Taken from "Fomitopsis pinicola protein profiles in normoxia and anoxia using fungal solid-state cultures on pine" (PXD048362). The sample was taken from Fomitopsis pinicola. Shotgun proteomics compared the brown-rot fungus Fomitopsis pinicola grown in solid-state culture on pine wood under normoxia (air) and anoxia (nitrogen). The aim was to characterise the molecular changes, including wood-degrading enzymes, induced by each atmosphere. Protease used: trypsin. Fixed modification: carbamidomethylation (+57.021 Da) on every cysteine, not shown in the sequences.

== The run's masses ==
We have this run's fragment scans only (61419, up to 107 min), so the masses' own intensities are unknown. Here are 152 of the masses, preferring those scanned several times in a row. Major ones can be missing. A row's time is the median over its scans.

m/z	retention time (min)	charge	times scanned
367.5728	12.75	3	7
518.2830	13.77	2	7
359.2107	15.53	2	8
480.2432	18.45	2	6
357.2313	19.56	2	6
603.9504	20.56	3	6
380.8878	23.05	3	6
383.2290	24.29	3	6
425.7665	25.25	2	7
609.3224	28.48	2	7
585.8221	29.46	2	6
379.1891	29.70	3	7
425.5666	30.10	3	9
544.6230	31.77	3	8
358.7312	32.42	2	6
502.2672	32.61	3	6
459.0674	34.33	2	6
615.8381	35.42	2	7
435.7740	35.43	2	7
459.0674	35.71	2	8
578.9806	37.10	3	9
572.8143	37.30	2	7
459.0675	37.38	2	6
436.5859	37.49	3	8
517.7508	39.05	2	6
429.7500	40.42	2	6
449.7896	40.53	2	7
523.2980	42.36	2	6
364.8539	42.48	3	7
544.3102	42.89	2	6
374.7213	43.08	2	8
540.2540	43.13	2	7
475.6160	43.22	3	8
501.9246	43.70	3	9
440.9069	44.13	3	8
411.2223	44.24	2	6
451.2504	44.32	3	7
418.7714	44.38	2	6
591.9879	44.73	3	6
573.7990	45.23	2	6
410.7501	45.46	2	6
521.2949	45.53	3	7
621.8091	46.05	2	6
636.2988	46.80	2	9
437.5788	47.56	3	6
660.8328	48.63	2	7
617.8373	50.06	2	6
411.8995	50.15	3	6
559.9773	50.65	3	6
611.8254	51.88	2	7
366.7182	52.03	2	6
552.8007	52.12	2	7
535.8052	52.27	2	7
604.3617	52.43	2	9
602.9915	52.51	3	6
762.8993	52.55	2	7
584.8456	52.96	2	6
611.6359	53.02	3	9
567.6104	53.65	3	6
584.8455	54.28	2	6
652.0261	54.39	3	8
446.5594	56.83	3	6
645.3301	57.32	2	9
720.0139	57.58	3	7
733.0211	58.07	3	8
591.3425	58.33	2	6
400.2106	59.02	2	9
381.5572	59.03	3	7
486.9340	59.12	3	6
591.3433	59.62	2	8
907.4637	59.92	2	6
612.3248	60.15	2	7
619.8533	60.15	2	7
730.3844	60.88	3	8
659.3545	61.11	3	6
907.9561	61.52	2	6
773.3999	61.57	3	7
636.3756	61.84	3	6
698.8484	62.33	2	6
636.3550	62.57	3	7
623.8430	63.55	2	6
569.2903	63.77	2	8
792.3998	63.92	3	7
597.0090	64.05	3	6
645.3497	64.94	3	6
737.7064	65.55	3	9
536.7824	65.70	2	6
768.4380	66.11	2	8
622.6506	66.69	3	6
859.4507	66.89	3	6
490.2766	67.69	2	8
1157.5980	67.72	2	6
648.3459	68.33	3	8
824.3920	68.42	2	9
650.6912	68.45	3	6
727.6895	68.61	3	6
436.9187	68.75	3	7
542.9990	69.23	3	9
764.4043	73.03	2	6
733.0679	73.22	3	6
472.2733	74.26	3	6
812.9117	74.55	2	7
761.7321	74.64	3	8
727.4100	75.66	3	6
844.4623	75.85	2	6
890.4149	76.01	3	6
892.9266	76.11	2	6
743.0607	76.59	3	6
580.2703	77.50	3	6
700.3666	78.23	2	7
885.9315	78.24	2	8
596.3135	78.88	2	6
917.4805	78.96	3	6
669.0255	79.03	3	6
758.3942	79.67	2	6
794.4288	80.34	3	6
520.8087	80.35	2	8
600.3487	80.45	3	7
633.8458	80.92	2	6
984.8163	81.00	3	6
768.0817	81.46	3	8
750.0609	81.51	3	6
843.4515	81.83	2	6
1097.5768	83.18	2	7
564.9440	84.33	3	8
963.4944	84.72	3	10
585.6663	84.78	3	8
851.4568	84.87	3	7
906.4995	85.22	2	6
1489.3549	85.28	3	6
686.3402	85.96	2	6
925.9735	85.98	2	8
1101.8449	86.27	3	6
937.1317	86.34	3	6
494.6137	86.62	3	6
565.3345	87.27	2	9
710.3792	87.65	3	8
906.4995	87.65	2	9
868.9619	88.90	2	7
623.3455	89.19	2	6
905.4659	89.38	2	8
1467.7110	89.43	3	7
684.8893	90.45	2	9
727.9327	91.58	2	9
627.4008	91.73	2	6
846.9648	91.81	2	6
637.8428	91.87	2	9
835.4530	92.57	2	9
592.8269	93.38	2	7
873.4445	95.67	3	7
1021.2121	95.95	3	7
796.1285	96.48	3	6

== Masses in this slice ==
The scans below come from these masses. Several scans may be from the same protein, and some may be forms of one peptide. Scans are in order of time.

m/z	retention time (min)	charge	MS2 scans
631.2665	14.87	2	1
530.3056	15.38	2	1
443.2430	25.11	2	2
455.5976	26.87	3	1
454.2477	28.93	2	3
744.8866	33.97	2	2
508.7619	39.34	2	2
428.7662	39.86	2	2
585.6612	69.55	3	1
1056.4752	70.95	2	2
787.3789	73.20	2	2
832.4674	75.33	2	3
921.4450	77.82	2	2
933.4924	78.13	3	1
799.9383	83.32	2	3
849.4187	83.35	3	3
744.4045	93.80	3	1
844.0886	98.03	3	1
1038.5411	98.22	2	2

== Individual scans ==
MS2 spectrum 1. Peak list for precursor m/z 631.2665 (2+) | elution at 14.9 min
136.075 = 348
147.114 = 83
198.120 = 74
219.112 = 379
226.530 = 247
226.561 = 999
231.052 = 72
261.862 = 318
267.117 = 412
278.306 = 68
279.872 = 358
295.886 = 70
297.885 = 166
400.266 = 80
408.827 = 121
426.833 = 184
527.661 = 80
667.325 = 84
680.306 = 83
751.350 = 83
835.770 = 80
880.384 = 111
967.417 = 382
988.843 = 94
Best candidate: YMSEATSTDEK
Match confidence: 0.99
Alternatives: -
From: Heat shock protein 70 (FOMPIDRAFT_1025113, S8DVH0, Fomitopsis schrenkii)
Assignments: y1 +K at 147.114 | y6 at 680.306 | y7 +A at 751.350 | y8 +E at 880.384 | y9 +S at 967.417 | a2 at 267.117 | imm(Y) at 136.075

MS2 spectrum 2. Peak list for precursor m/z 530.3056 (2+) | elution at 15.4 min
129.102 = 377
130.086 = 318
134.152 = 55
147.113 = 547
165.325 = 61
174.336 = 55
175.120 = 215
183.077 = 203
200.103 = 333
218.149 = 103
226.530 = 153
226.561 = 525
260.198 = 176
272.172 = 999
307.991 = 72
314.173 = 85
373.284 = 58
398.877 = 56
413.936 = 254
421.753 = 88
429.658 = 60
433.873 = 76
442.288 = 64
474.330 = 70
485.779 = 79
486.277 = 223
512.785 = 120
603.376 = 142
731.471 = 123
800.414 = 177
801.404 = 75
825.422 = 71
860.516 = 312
Best candidate: AQEKETLLK
Match confidence: 0.99
Alternatives: -
From: Heat shock protein 70 (FOMPIDRAFT_1025113, S8DVH0, Fomitopsis schrenkii)
Assignments: y1 +K at 147.113 | y2 +L at 260.198 | y3 +L at 373.284 | y4 +T at 474.330 | y5 +E at 603.376 | y6 +K at 731.471 | y7 +E at 860.516 | b2 +AQ at 200.103 | b7 at 800.414 | y1-H2O at 129.102 | y1-NH3 at 130.086 | y7-H2O^2+ at 421.753 | y8-H2O^2+ at 485.779 | y8-NH3^2+ at 486.277 | b2-NH3 at 183.077

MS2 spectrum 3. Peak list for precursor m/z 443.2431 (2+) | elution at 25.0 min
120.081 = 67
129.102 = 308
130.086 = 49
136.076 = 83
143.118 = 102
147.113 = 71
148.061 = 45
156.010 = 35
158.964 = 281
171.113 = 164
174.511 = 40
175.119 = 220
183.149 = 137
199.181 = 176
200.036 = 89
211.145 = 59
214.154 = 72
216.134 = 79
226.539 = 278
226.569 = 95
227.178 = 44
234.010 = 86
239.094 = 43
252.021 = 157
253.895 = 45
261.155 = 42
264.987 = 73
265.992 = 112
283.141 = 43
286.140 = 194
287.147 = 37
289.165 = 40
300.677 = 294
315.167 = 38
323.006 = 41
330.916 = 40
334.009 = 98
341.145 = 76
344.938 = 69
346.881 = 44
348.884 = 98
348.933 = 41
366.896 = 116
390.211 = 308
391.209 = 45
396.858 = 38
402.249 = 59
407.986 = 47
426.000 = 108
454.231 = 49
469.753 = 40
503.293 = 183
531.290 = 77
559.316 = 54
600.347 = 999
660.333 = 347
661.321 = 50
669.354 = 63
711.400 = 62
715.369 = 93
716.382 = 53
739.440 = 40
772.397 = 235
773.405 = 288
Best candidate: LGDPITNR
Match confidence: 0.99
Alternatives: -
From: Heat shock protein 70 (FOMPIDRAFT_1025113, S8DVH0, Fomitopsis schrenkii)
Assignments: y1 +R at 175.119 | y2 +N at 289.165 | y3 +T at 390.211 | y4 +I at 503.293 | y5 +P at 600.347 | y5^2+ at 300.677 | y6 +D at 715.369 | y7 +G at 772.397 | b2 +LG at 171.113 | b3 +D at 286.140 | a2 at 143.118

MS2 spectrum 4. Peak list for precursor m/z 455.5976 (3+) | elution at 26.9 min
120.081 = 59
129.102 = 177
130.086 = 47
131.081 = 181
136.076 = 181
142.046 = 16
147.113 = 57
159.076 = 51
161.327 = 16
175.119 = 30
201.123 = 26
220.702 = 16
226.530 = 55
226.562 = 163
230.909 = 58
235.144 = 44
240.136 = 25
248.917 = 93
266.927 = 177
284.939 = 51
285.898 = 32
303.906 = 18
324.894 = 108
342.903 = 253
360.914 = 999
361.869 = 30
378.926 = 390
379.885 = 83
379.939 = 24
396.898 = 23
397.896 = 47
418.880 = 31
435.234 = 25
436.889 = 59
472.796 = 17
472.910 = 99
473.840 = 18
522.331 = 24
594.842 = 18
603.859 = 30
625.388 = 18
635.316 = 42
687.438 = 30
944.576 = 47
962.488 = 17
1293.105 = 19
Best candidate: SAYVEKLDALKK
Match confidence: 0.90
Alternatives: -
From: Heat shock protein 70 (FOMPIDRAFT_1025113, S8DVH0, Fomitopsis schrenkii)
Assignments: y1 +K at 147.113 | y6 at 687.438 | y8 +EK at 944.576 | y8^2+ at 472.796 | y9^2+ +V at 522.331 | y10^2+ +Y at 603.859 | b2 +SA at 159.076 | y1-H2O at 129.102 | y1-NH3 at 130.086 | y10-H2O^2+ at 594.842 | a2 at 131.081 | imm(Y) at 136.076

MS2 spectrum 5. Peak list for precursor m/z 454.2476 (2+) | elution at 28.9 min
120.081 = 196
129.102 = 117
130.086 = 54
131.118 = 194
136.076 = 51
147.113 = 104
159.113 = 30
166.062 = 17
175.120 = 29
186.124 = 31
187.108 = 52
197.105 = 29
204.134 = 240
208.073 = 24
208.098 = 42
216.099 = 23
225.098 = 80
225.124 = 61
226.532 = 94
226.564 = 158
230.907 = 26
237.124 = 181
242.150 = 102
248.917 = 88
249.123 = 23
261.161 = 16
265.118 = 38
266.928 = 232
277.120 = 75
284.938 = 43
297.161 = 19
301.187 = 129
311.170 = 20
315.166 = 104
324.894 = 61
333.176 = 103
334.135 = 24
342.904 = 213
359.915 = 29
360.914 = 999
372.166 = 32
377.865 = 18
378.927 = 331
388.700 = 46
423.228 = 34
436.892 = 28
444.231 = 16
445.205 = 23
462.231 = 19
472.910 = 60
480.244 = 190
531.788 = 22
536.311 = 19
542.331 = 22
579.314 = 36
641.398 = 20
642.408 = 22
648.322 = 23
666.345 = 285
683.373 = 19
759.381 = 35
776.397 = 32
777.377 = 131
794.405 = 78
Best candidate: IQSVFEGK
Match confidence: 0.99
Alternatives: -
From: Heat shock protein 70 (FOMPIDRAFT_1025113, S8DVH0, Fomitopsis schrenkii)
Assignments: y1 +K at 147.113 | y2 +G at 204.134 | y3 +E at 333.176 | y4 +F at 480.244 | y5 +V at 579.314 | y6 +S at 666.345 | y7 +Q at 794.405 | b2 +IQ at 242.150 | y1-H2O at 129.102 | y1-NH3 at 130.086 | y2-H2O at 186.124 | y2-NH3 at 187.108 | y3-H2O at 315.166 | y4-H2O at 462.231 | y7-H2O at 776.397 | y7-NH3 at 777.377 | y7-H2O^2+ at 388.700 | b2-NH3 at 225.124 | b3-H2O at 311.170 | a3 at 301.187 | imm(F) at 120.081

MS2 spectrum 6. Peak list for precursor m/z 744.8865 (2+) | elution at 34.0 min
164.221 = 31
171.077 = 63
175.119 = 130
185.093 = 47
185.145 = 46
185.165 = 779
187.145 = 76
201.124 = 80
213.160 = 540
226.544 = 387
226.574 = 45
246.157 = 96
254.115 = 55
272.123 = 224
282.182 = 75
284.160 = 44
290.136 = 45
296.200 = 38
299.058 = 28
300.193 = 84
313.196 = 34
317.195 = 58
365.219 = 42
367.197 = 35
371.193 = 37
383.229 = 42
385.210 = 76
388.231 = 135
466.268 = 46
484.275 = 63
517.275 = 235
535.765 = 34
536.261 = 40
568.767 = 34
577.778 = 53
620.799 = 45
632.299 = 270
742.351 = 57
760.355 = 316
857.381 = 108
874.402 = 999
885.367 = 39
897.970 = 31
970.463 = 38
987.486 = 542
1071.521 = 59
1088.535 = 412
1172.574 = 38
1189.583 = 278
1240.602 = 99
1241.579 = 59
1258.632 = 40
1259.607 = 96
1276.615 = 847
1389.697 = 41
Best candidate: VLSTTLNQDEAAAR
Match confidence: 0.99
Alternatives: -
From: Heat shock protein 70 (FOMPIDRAFT_1025113, S8DVH0, Fomitopsis schrenkii)
Assignments: y1 +R at 175.119 | y2 +A at 246.157 | y3 +A at 317.195 | y4 +A at 388.231 | y5 +E at 517.275 | y6 +D at 632.299 | y7 +Q at 760.355 | y8 +N at 874.402 | y9 +L at 987.486 | y10 +T at 1088.535 | y11 +T at 1189.583 | y12 +S at 1276.615 | y13 +L at 1389.697 | b2 +VL at 213.160 | b3 +S at 300.193 | b11 at 1172.574 | y7-H2O at 742.351 | y8-NH3 at 857.381 | y9-NH3 at 970.463 | y10-H2O^2+ at 535.765 | y10-NH3^2+ at 536.261 | b3-H2O at 282.182 | b4-H2O at 383.229 | b5-H2O at 484.275 | a2 at 185.165 | int LS at 201.124 | int EAA-H2O at 254.115 | int EAA at 272.123 | int STT at 290.136

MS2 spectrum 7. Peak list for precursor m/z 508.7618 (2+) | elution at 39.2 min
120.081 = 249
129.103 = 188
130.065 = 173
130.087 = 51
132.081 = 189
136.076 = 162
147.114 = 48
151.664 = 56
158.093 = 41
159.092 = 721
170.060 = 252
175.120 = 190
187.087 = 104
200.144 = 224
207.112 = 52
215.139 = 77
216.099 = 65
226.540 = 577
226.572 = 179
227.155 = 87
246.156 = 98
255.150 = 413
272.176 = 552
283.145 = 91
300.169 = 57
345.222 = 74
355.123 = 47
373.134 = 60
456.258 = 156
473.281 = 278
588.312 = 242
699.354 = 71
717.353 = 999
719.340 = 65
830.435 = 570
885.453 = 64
Best candidate: WLEDQVAR
Match confidence: 0.99
Alternatives: -
From: Heat shock protein 70 (FOMPIDRAFT_1025113, S8DVH0, Fomitopsis schrenkii)
Assignments: y1 +R at 175.120 | y2 +A at 246.156 | y3 +V at 345.222 | y4 +Q at 473.281 | y5 +D at 588.312 | y6 +E at 717.353 | y7 +L at 830.435 | b2 +WL at 300.169 | y1-NH3 at 158.093 | y4-NH3 at 456.258 | y6-H2O at 699.354 | a2 at 272.176 | int EDQ-H2O at 355.123 | int EDQ at 373.134 | imm(W) at 159.092

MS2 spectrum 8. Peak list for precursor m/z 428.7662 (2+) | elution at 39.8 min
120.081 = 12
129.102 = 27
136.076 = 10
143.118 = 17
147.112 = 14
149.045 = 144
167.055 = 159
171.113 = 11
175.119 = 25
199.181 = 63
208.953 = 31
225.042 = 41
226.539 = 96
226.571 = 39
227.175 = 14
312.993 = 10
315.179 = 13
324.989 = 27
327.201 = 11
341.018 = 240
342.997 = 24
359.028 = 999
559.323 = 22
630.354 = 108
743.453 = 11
Best candidate: LIAGVLDR
Match confidence: 0.65
Alternatives: LLNLQQK (confidence 0.10)
More than one sequence is compatible with the scan.
From: Heat shock protein 70 (FOMPIDRAFT_1025113, S8DVH0, Fomitopsis schrenkii), if the peptide is right
Assignments (first sequence): y1 +R at 175.119 | y5 at 559.323 | y6 +A at 630.354 | y7 +I at 743.453 | b2 +LI at 227.175 | a2 at 199.181

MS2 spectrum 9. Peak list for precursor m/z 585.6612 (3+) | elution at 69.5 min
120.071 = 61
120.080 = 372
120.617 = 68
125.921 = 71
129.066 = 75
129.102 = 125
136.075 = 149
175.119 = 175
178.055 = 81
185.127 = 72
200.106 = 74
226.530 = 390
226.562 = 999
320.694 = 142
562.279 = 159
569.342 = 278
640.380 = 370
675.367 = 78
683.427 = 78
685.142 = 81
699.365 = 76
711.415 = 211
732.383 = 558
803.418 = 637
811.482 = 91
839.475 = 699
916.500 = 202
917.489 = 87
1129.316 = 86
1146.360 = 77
Best candidate: RALLDAAQIAGLNCLR
Match confidence: 0.99
Alternatives: -
From: Heat shock protein 70 (FOMPIDRAFT_1025113, S8DVH0, Fomitopsis schrenkii)
Assignments: y1 +R at 175.119 | y4 +NCL at 562.279 | y5 +L at 675.367 | y6 +G at 732.383 | y7 +A at 803.418 | y8 +I at 916.500 | b5 at 569.342 | b6 +A at 640.380 | b6^2+ at 320.694 | b7 +A at 711.415 | b8 +Q at 839.475 | y13-NH3^2+ at 699.365 | a8 at 811.482 | int AG at 129.066 | int AL at 185.127

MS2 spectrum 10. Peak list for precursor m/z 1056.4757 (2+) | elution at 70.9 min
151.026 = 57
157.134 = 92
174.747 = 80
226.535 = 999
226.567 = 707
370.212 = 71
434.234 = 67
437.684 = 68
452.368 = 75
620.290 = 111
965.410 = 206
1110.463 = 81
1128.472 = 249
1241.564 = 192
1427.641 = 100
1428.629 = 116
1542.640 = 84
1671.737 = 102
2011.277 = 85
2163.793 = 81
Best candidate: ALQGAEDWLYSED[Methyl]GEDATK
Match confidence: 0.25
Alternatives: ALQGAEDWLYSE[Methyl]DGEDATK (confidence 0.15)
The doubt is over which residue is modified.
From: Heat shock protein 70 (FOMPIDRAFT_1025113, S8DVH0, Fomitopsis schrenkii), if the peptide is right
Assignments (first sequence): y6 at 620.290 | y9 +SED[Methyl] at 965.410 | y10 +Y at 1128.472 | y11 +L at 1241.564 | y12 +W at 1427.641 | b4 at 370.212 | y10-H2O at 1110.463 | a2 at 157.134

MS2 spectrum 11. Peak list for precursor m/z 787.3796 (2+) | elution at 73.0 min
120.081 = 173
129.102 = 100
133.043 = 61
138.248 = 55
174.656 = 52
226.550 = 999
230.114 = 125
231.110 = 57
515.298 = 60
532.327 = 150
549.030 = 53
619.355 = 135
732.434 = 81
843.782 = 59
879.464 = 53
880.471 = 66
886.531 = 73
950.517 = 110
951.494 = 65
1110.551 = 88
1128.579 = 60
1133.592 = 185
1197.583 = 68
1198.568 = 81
Best candidate: GATFSCAM[Oxidation]LSPIFR
Match confidence: 0.99
Alternatives: -
From: Heat shock protein 70 (FOMPIDRAFT_1025113, S8DVH0, Fomitopsis schrenkii)
Assignments: y4 at 532.327 | y5 +S at 619.355 | y6 +L at 732.434 | y8 +AM[Oxidation] at 950.517 | y9 +C at 1110.551 | y10 +S at 1197.583 | b3 +GAT at 230.114 | y4-NH3 at 515.298 | imm(F) at 120.081 | imm(C(cam)) at 133.043

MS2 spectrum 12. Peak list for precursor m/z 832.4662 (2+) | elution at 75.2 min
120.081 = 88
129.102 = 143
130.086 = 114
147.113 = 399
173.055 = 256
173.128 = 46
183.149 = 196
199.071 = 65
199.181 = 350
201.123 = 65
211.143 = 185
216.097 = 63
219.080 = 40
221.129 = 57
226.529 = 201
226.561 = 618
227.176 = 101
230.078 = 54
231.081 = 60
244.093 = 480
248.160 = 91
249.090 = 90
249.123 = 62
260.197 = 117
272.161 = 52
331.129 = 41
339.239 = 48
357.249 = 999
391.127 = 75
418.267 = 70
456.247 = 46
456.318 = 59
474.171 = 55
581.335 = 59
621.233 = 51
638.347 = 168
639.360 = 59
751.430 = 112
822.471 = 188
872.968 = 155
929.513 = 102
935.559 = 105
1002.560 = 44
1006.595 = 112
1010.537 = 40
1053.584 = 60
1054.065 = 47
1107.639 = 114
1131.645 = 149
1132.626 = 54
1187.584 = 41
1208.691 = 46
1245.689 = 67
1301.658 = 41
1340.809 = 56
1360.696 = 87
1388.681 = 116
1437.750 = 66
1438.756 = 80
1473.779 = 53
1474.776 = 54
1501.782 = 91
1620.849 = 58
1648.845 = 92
Best candidate: LINDTTAIALGYGITK
Match confidence: 0.99
Alternatives: -
From: Heat shock protein 70 (FOMPIDRAFT_1025113, S8DVH0, Fomitopsis schrenkii)
Assignments: y1 +K at 147.113 | y2 +T at 248.160 | y4 +GI at 418.267 | y5 +Y at 581.335 | y6 +G at 638.347 | y7 +L at 751.430 | y8 +A at 822.471 | y9 +I at 935.559 | y10 +A at 1006.595 | y11 +T at 1107.639 | y12 +T at 1208.691 | y14 +ND at 1437.750 | b2 +LI at 227.176 | b4 +ND at 456.247 | y1-H2O at 129.102 | y1-NH3 at 130.086 | a2 at 199.181 | int GIT at 272.161 | y14 13C at 1438.756
Probably co-isolated: DGAM[Oxidation]TFISQGARPNYQSSLVPLK/3 at m/z 832.76, with b2 at 173.055 | b3 at 244.093 | y2 at 260.197 | y3 at 357.249 | b4 at 391.127 | y4 at 456.318 | y11 at 1245.689

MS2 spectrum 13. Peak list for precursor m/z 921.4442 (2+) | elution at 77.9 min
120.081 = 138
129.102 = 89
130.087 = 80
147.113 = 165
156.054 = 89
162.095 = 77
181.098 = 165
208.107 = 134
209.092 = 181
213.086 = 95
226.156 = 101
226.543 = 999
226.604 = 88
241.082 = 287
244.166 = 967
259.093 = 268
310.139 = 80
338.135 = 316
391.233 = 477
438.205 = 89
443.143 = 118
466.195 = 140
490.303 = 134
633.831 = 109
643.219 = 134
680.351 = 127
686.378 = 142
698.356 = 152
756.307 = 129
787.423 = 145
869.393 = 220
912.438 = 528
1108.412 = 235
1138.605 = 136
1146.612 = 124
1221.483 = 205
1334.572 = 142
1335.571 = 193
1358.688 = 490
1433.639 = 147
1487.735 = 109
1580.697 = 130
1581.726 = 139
Best candidate: QPEEPDDDAELLVFPK
Match confidence: 0.90
Alternatives: -
From: Heat shock protein 70 (FOMPIDRAFT_1025113, S8DVH0, Fomitopsis schrenkii)
Assignments: y1 +K at 147.113 | y2 +P at 244.166 | y3 +F at 391.233 | y4 +V at 490.303 | y10 at 1146.612 | y12 +PD at 1358.688 | y13 +E at 1487.735 | y1-H2O at 129.102 | y1-NH3 at 130.087 | y2-H2O at 226.156 | b2-H2O at 208.107 | b2-NH3 at 209.092 | b3-NH3 at 338.135 | b4-H2O at 466.195 | b10-H2O at 1108.412 | b11-H2O at 1221.483 | b12-H2O at 1334.572 | b12-NH3 at 1335.571 | b13-H2O at 1433.639 | b14-H2O at 1580.697 | b14-NH3 at 1581.726 | p-H2O^2+ at 912.438 | int PD at 213.086 | int EE-H2O at 241.082 | int EE at 259.093 | int PDDD at 443.143 | int PDDDAE at 643.219 | imm(F) at 120.081

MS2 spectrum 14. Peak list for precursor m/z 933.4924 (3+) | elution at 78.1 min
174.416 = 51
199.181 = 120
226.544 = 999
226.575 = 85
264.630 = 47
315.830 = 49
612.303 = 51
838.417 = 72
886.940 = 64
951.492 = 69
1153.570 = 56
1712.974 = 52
Best candidate: LINDTTAIALGYGITKSDLPEPENPR
Match confidence: 0.60
Alternatives: -
From: Heat shock protein 70 (FOMPIDRAFT_1025113, S8DVH0, Fomitopsis schrenkii), if the peptide is right
Assignments: y5 at 612.303 | y7 +PE at 838.417 | y8 +L at 951.492 | y10 +SD at 1153.570 | y16^2+ at 886.940 | a2 at 199.181

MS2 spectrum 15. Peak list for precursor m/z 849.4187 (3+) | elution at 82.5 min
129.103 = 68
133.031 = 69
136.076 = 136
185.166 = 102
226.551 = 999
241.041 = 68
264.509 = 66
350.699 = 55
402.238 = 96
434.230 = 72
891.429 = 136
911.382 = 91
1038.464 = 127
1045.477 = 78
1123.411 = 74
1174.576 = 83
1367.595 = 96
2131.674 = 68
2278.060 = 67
Best candidate: VLSANAEAPLNVESIM[Oxidation]NDIDATSR
Match confidence: 0.60
Alternatives: -
From: Heat shock protein 70 (FOMPIDRAFT_1025113, S8DVH0, Fomitopsis schrenkii), if the peptide is right
Assignments: y4 at 434.230 | y8 at 891.429 | y9 +M[Oxidation] at 1038.464 | y12 +ESI at 1367.595 | y11-CH4SO at 1174.576 | a2 at 185.166

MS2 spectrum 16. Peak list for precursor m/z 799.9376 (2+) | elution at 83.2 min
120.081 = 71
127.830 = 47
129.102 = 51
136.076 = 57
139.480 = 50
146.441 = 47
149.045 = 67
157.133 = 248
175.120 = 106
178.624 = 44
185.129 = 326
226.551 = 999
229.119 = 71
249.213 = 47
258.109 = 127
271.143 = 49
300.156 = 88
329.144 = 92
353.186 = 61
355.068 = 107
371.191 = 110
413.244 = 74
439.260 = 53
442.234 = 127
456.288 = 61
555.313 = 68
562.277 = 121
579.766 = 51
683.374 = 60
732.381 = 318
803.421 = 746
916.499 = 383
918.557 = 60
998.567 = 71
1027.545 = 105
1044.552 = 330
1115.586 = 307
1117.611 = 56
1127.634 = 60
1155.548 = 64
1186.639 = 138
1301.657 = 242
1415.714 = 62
Relative to scan 9, the neutral mass is about 156.10 Da lighter. Shared peaks include that scan's y1, y4, y6, y7 and y8. Moved by the same mass: that scan's b5 to 413.244 (b4 here), b7 to 555.313 (b6 here), b8 to 683.374 (b7 here).
Best candidate: ALLDAAQIAGLNCLR
Match confidence: 0.99
Alternatives: -
From: Heat shock protein 70 (FOMPIDRAFT_1025113, S8DVH0, Fomitopsis schrenkii)
Assignments: y1 +R at 175.120 | y4 +NCL at 562.277 | y6 +GL at 732.381 | y7 +A at 803.421 | y8 +I at 916.499 | y9 +Q at 1044.552 | y10 +A at 1115.586 | y11 +A at 1186.639 | y12 +D at 1301.657 | b2 +AL at 185.129 | b4 +LD at 413.244 | b6 +AA at 555.313 | b7 +Q at 683.374 | y9-NH3 at 1027.545 | a2 at 157.133 | int LD at 229.119 | int DAA at 258.109 | int LDA at 300.156 | int LDAA at 371.191

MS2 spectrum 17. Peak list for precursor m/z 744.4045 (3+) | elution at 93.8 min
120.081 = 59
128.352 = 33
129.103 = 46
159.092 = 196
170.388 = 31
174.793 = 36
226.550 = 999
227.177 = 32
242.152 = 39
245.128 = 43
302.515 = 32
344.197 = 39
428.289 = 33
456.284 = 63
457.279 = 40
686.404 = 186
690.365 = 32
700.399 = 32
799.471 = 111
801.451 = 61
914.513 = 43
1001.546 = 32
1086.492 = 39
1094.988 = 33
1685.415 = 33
Best candidate: KVDIPFVWGSTSLDPSILEK
Match confidence: 0.90
Alternatives: -
From: Heat shock protein 70 (FOMPIDRAFT_1025113, S8DVH0, Fomitopsis schrenkii)
Assignments: y6 at 686.404 | y8 +LD at 914.513 | y9 +S at 1001.546 | b4 at 456.284 | b6 +PF at 700.399 | b7 +V at 799.471 | y1-H2O at 129.103 | int PFV at 344.197 | int IPFV at 457.279 | imm(F) at 120.081 | imm(W) at 159.092

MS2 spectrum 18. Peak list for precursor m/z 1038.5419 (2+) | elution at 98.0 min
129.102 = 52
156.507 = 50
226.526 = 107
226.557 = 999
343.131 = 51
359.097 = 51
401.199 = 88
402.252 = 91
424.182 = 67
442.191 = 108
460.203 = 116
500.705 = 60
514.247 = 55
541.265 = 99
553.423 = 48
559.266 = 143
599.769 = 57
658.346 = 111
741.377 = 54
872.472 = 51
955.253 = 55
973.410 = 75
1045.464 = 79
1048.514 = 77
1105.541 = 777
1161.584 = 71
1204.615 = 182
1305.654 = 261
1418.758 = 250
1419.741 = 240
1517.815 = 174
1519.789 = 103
Best candidate: TGVSDVVITVPGWFTDVQR
Match confidence: 0.90
Alternatives: -
From: Heat shock protein 70 (FOMPIDRAFT_1025113, S8DVH0, Fomitopsis schrenkii)
Assignments: y3 +VQR at 402.252 | y9 at 1105.541 | y10 +V at 1204.615 | y11 +T at 1305.654 | y12 +I at 1418.758 | y13 +V at 1517.815 | b5 at 460.203 | b6 +V at 559.266 | b7 +V at 658.346 | b9 +IT at 872.472 | b5-H2O at 442.191 | b6-H2O at 541.265

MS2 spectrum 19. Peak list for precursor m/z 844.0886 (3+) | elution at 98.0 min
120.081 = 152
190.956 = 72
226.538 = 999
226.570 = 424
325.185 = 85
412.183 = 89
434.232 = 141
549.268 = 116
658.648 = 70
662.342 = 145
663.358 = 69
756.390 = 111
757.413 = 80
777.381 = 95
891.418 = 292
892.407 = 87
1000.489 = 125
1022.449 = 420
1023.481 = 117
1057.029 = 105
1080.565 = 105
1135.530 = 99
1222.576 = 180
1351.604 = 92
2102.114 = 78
Best candidate: VLSANAEAPLNVESIMNDIDATSR
Match confidence: 0.99
Alternatives: -
From: Heat shock protein 70 (FOMPIDRAFT_1025113, S8DVH0, Fomitopsis schrenkii)
Assignments: y4 at 434.232 | y5 +D at 549.268 | y6 +I at 662.342 | y7 +D at 777.381 | y8 +N at 891.418 | y9 +M at 1022.449 | y10 +I at 1135.530 | y11 +S at 1222.576 | y12 +E at 1351.604 | y19^2+ at 1023.481 | b8 at 756.390 | b11 +PLN at 1080.565 | int PLN at 325.185

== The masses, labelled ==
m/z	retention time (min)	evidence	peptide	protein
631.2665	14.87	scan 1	YMSEATSTDEK	Heat shock protein 70 (S8DVH0)
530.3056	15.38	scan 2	AQEKETLLK	Heat shock protein 70 (S8DVH0)
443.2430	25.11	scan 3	LGDPITNR	Heat shock protein 70 (S8DVH0)
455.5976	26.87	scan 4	SAYVEKLDALKK	Heat shock protein 70 (S8DVH0)
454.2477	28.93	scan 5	IQSVFEGK	Heat shock protein 70 (S8DVH0)
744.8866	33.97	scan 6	VLSTTLNQDEAAAR	Heat shock protein 70 (S8DVH0)
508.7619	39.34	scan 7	WLEDQVAR	Heat shock protein 70 (S8DVH0)
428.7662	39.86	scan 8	LIAGVLDR (uncertain)	Heat shock protein 70 (S8DVH0), if the peptide is right
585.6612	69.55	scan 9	RALLDAAQIAGLNCLR	Heat shock protein 70 (S8DVH0)
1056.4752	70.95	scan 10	ALQGAEDWLYSED[Methyl]GEDATK (only a guess)	Heat shock protein 70 (S8DVH0), if the peptide is right
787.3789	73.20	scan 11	GATFSCAM[Oxidation]LSPIFR	Heat shock protein 70 (S8DVH0)
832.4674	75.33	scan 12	LINDTTAIALGYGITK	Heat shock protein 70 (S8DVH0)
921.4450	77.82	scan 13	QPEEPDDDAELLVFPK	Heat shock protein 70 (S8DVH0)
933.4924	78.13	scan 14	LINDTTAIALGYGITKSDLPEPENPR (uncertain)	Heat shock protein 70 (S8DVH0), if the peptide is right
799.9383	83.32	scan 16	ALLDAAQIAGLNCLR	Heat shock protein 70 (S8DVH0)
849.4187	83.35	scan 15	VLSANAEAPLNVESIM[Oxidation]NDIDATSR (uncertain)	Heat shock protein 70 (S8DVH0), if the peptide is right
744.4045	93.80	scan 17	KVDIPFVWGSTSLDPSILEK	Heat shock protein 70 (S8DVH0)
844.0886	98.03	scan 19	VLSANAEAPLNVESIMNDIDATSR	Heat shock protein 70 (S8DVH0)
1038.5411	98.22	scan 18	TGVSDVVITVPGWFTDVQR	Heat shock protein 70 (S8DVH0)

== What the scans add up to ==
- Scans 1, 2, 3, 4, 5, 6, 7, 9, 11, 12, 13, 16, 17, 18 and 19: 15 peptides of Heat shock protein 70 (FOMPIDRAFT_1025113, S8DVH0, Fomitopsis schrenkii). These scans cover residues 135-185, 275-298, 352-387, 408-423, 528-547, 593-601, 621-640, 661-671 and 693-700 of its 782 residues. Scans 8, 10, 14 and 15 may belong here too.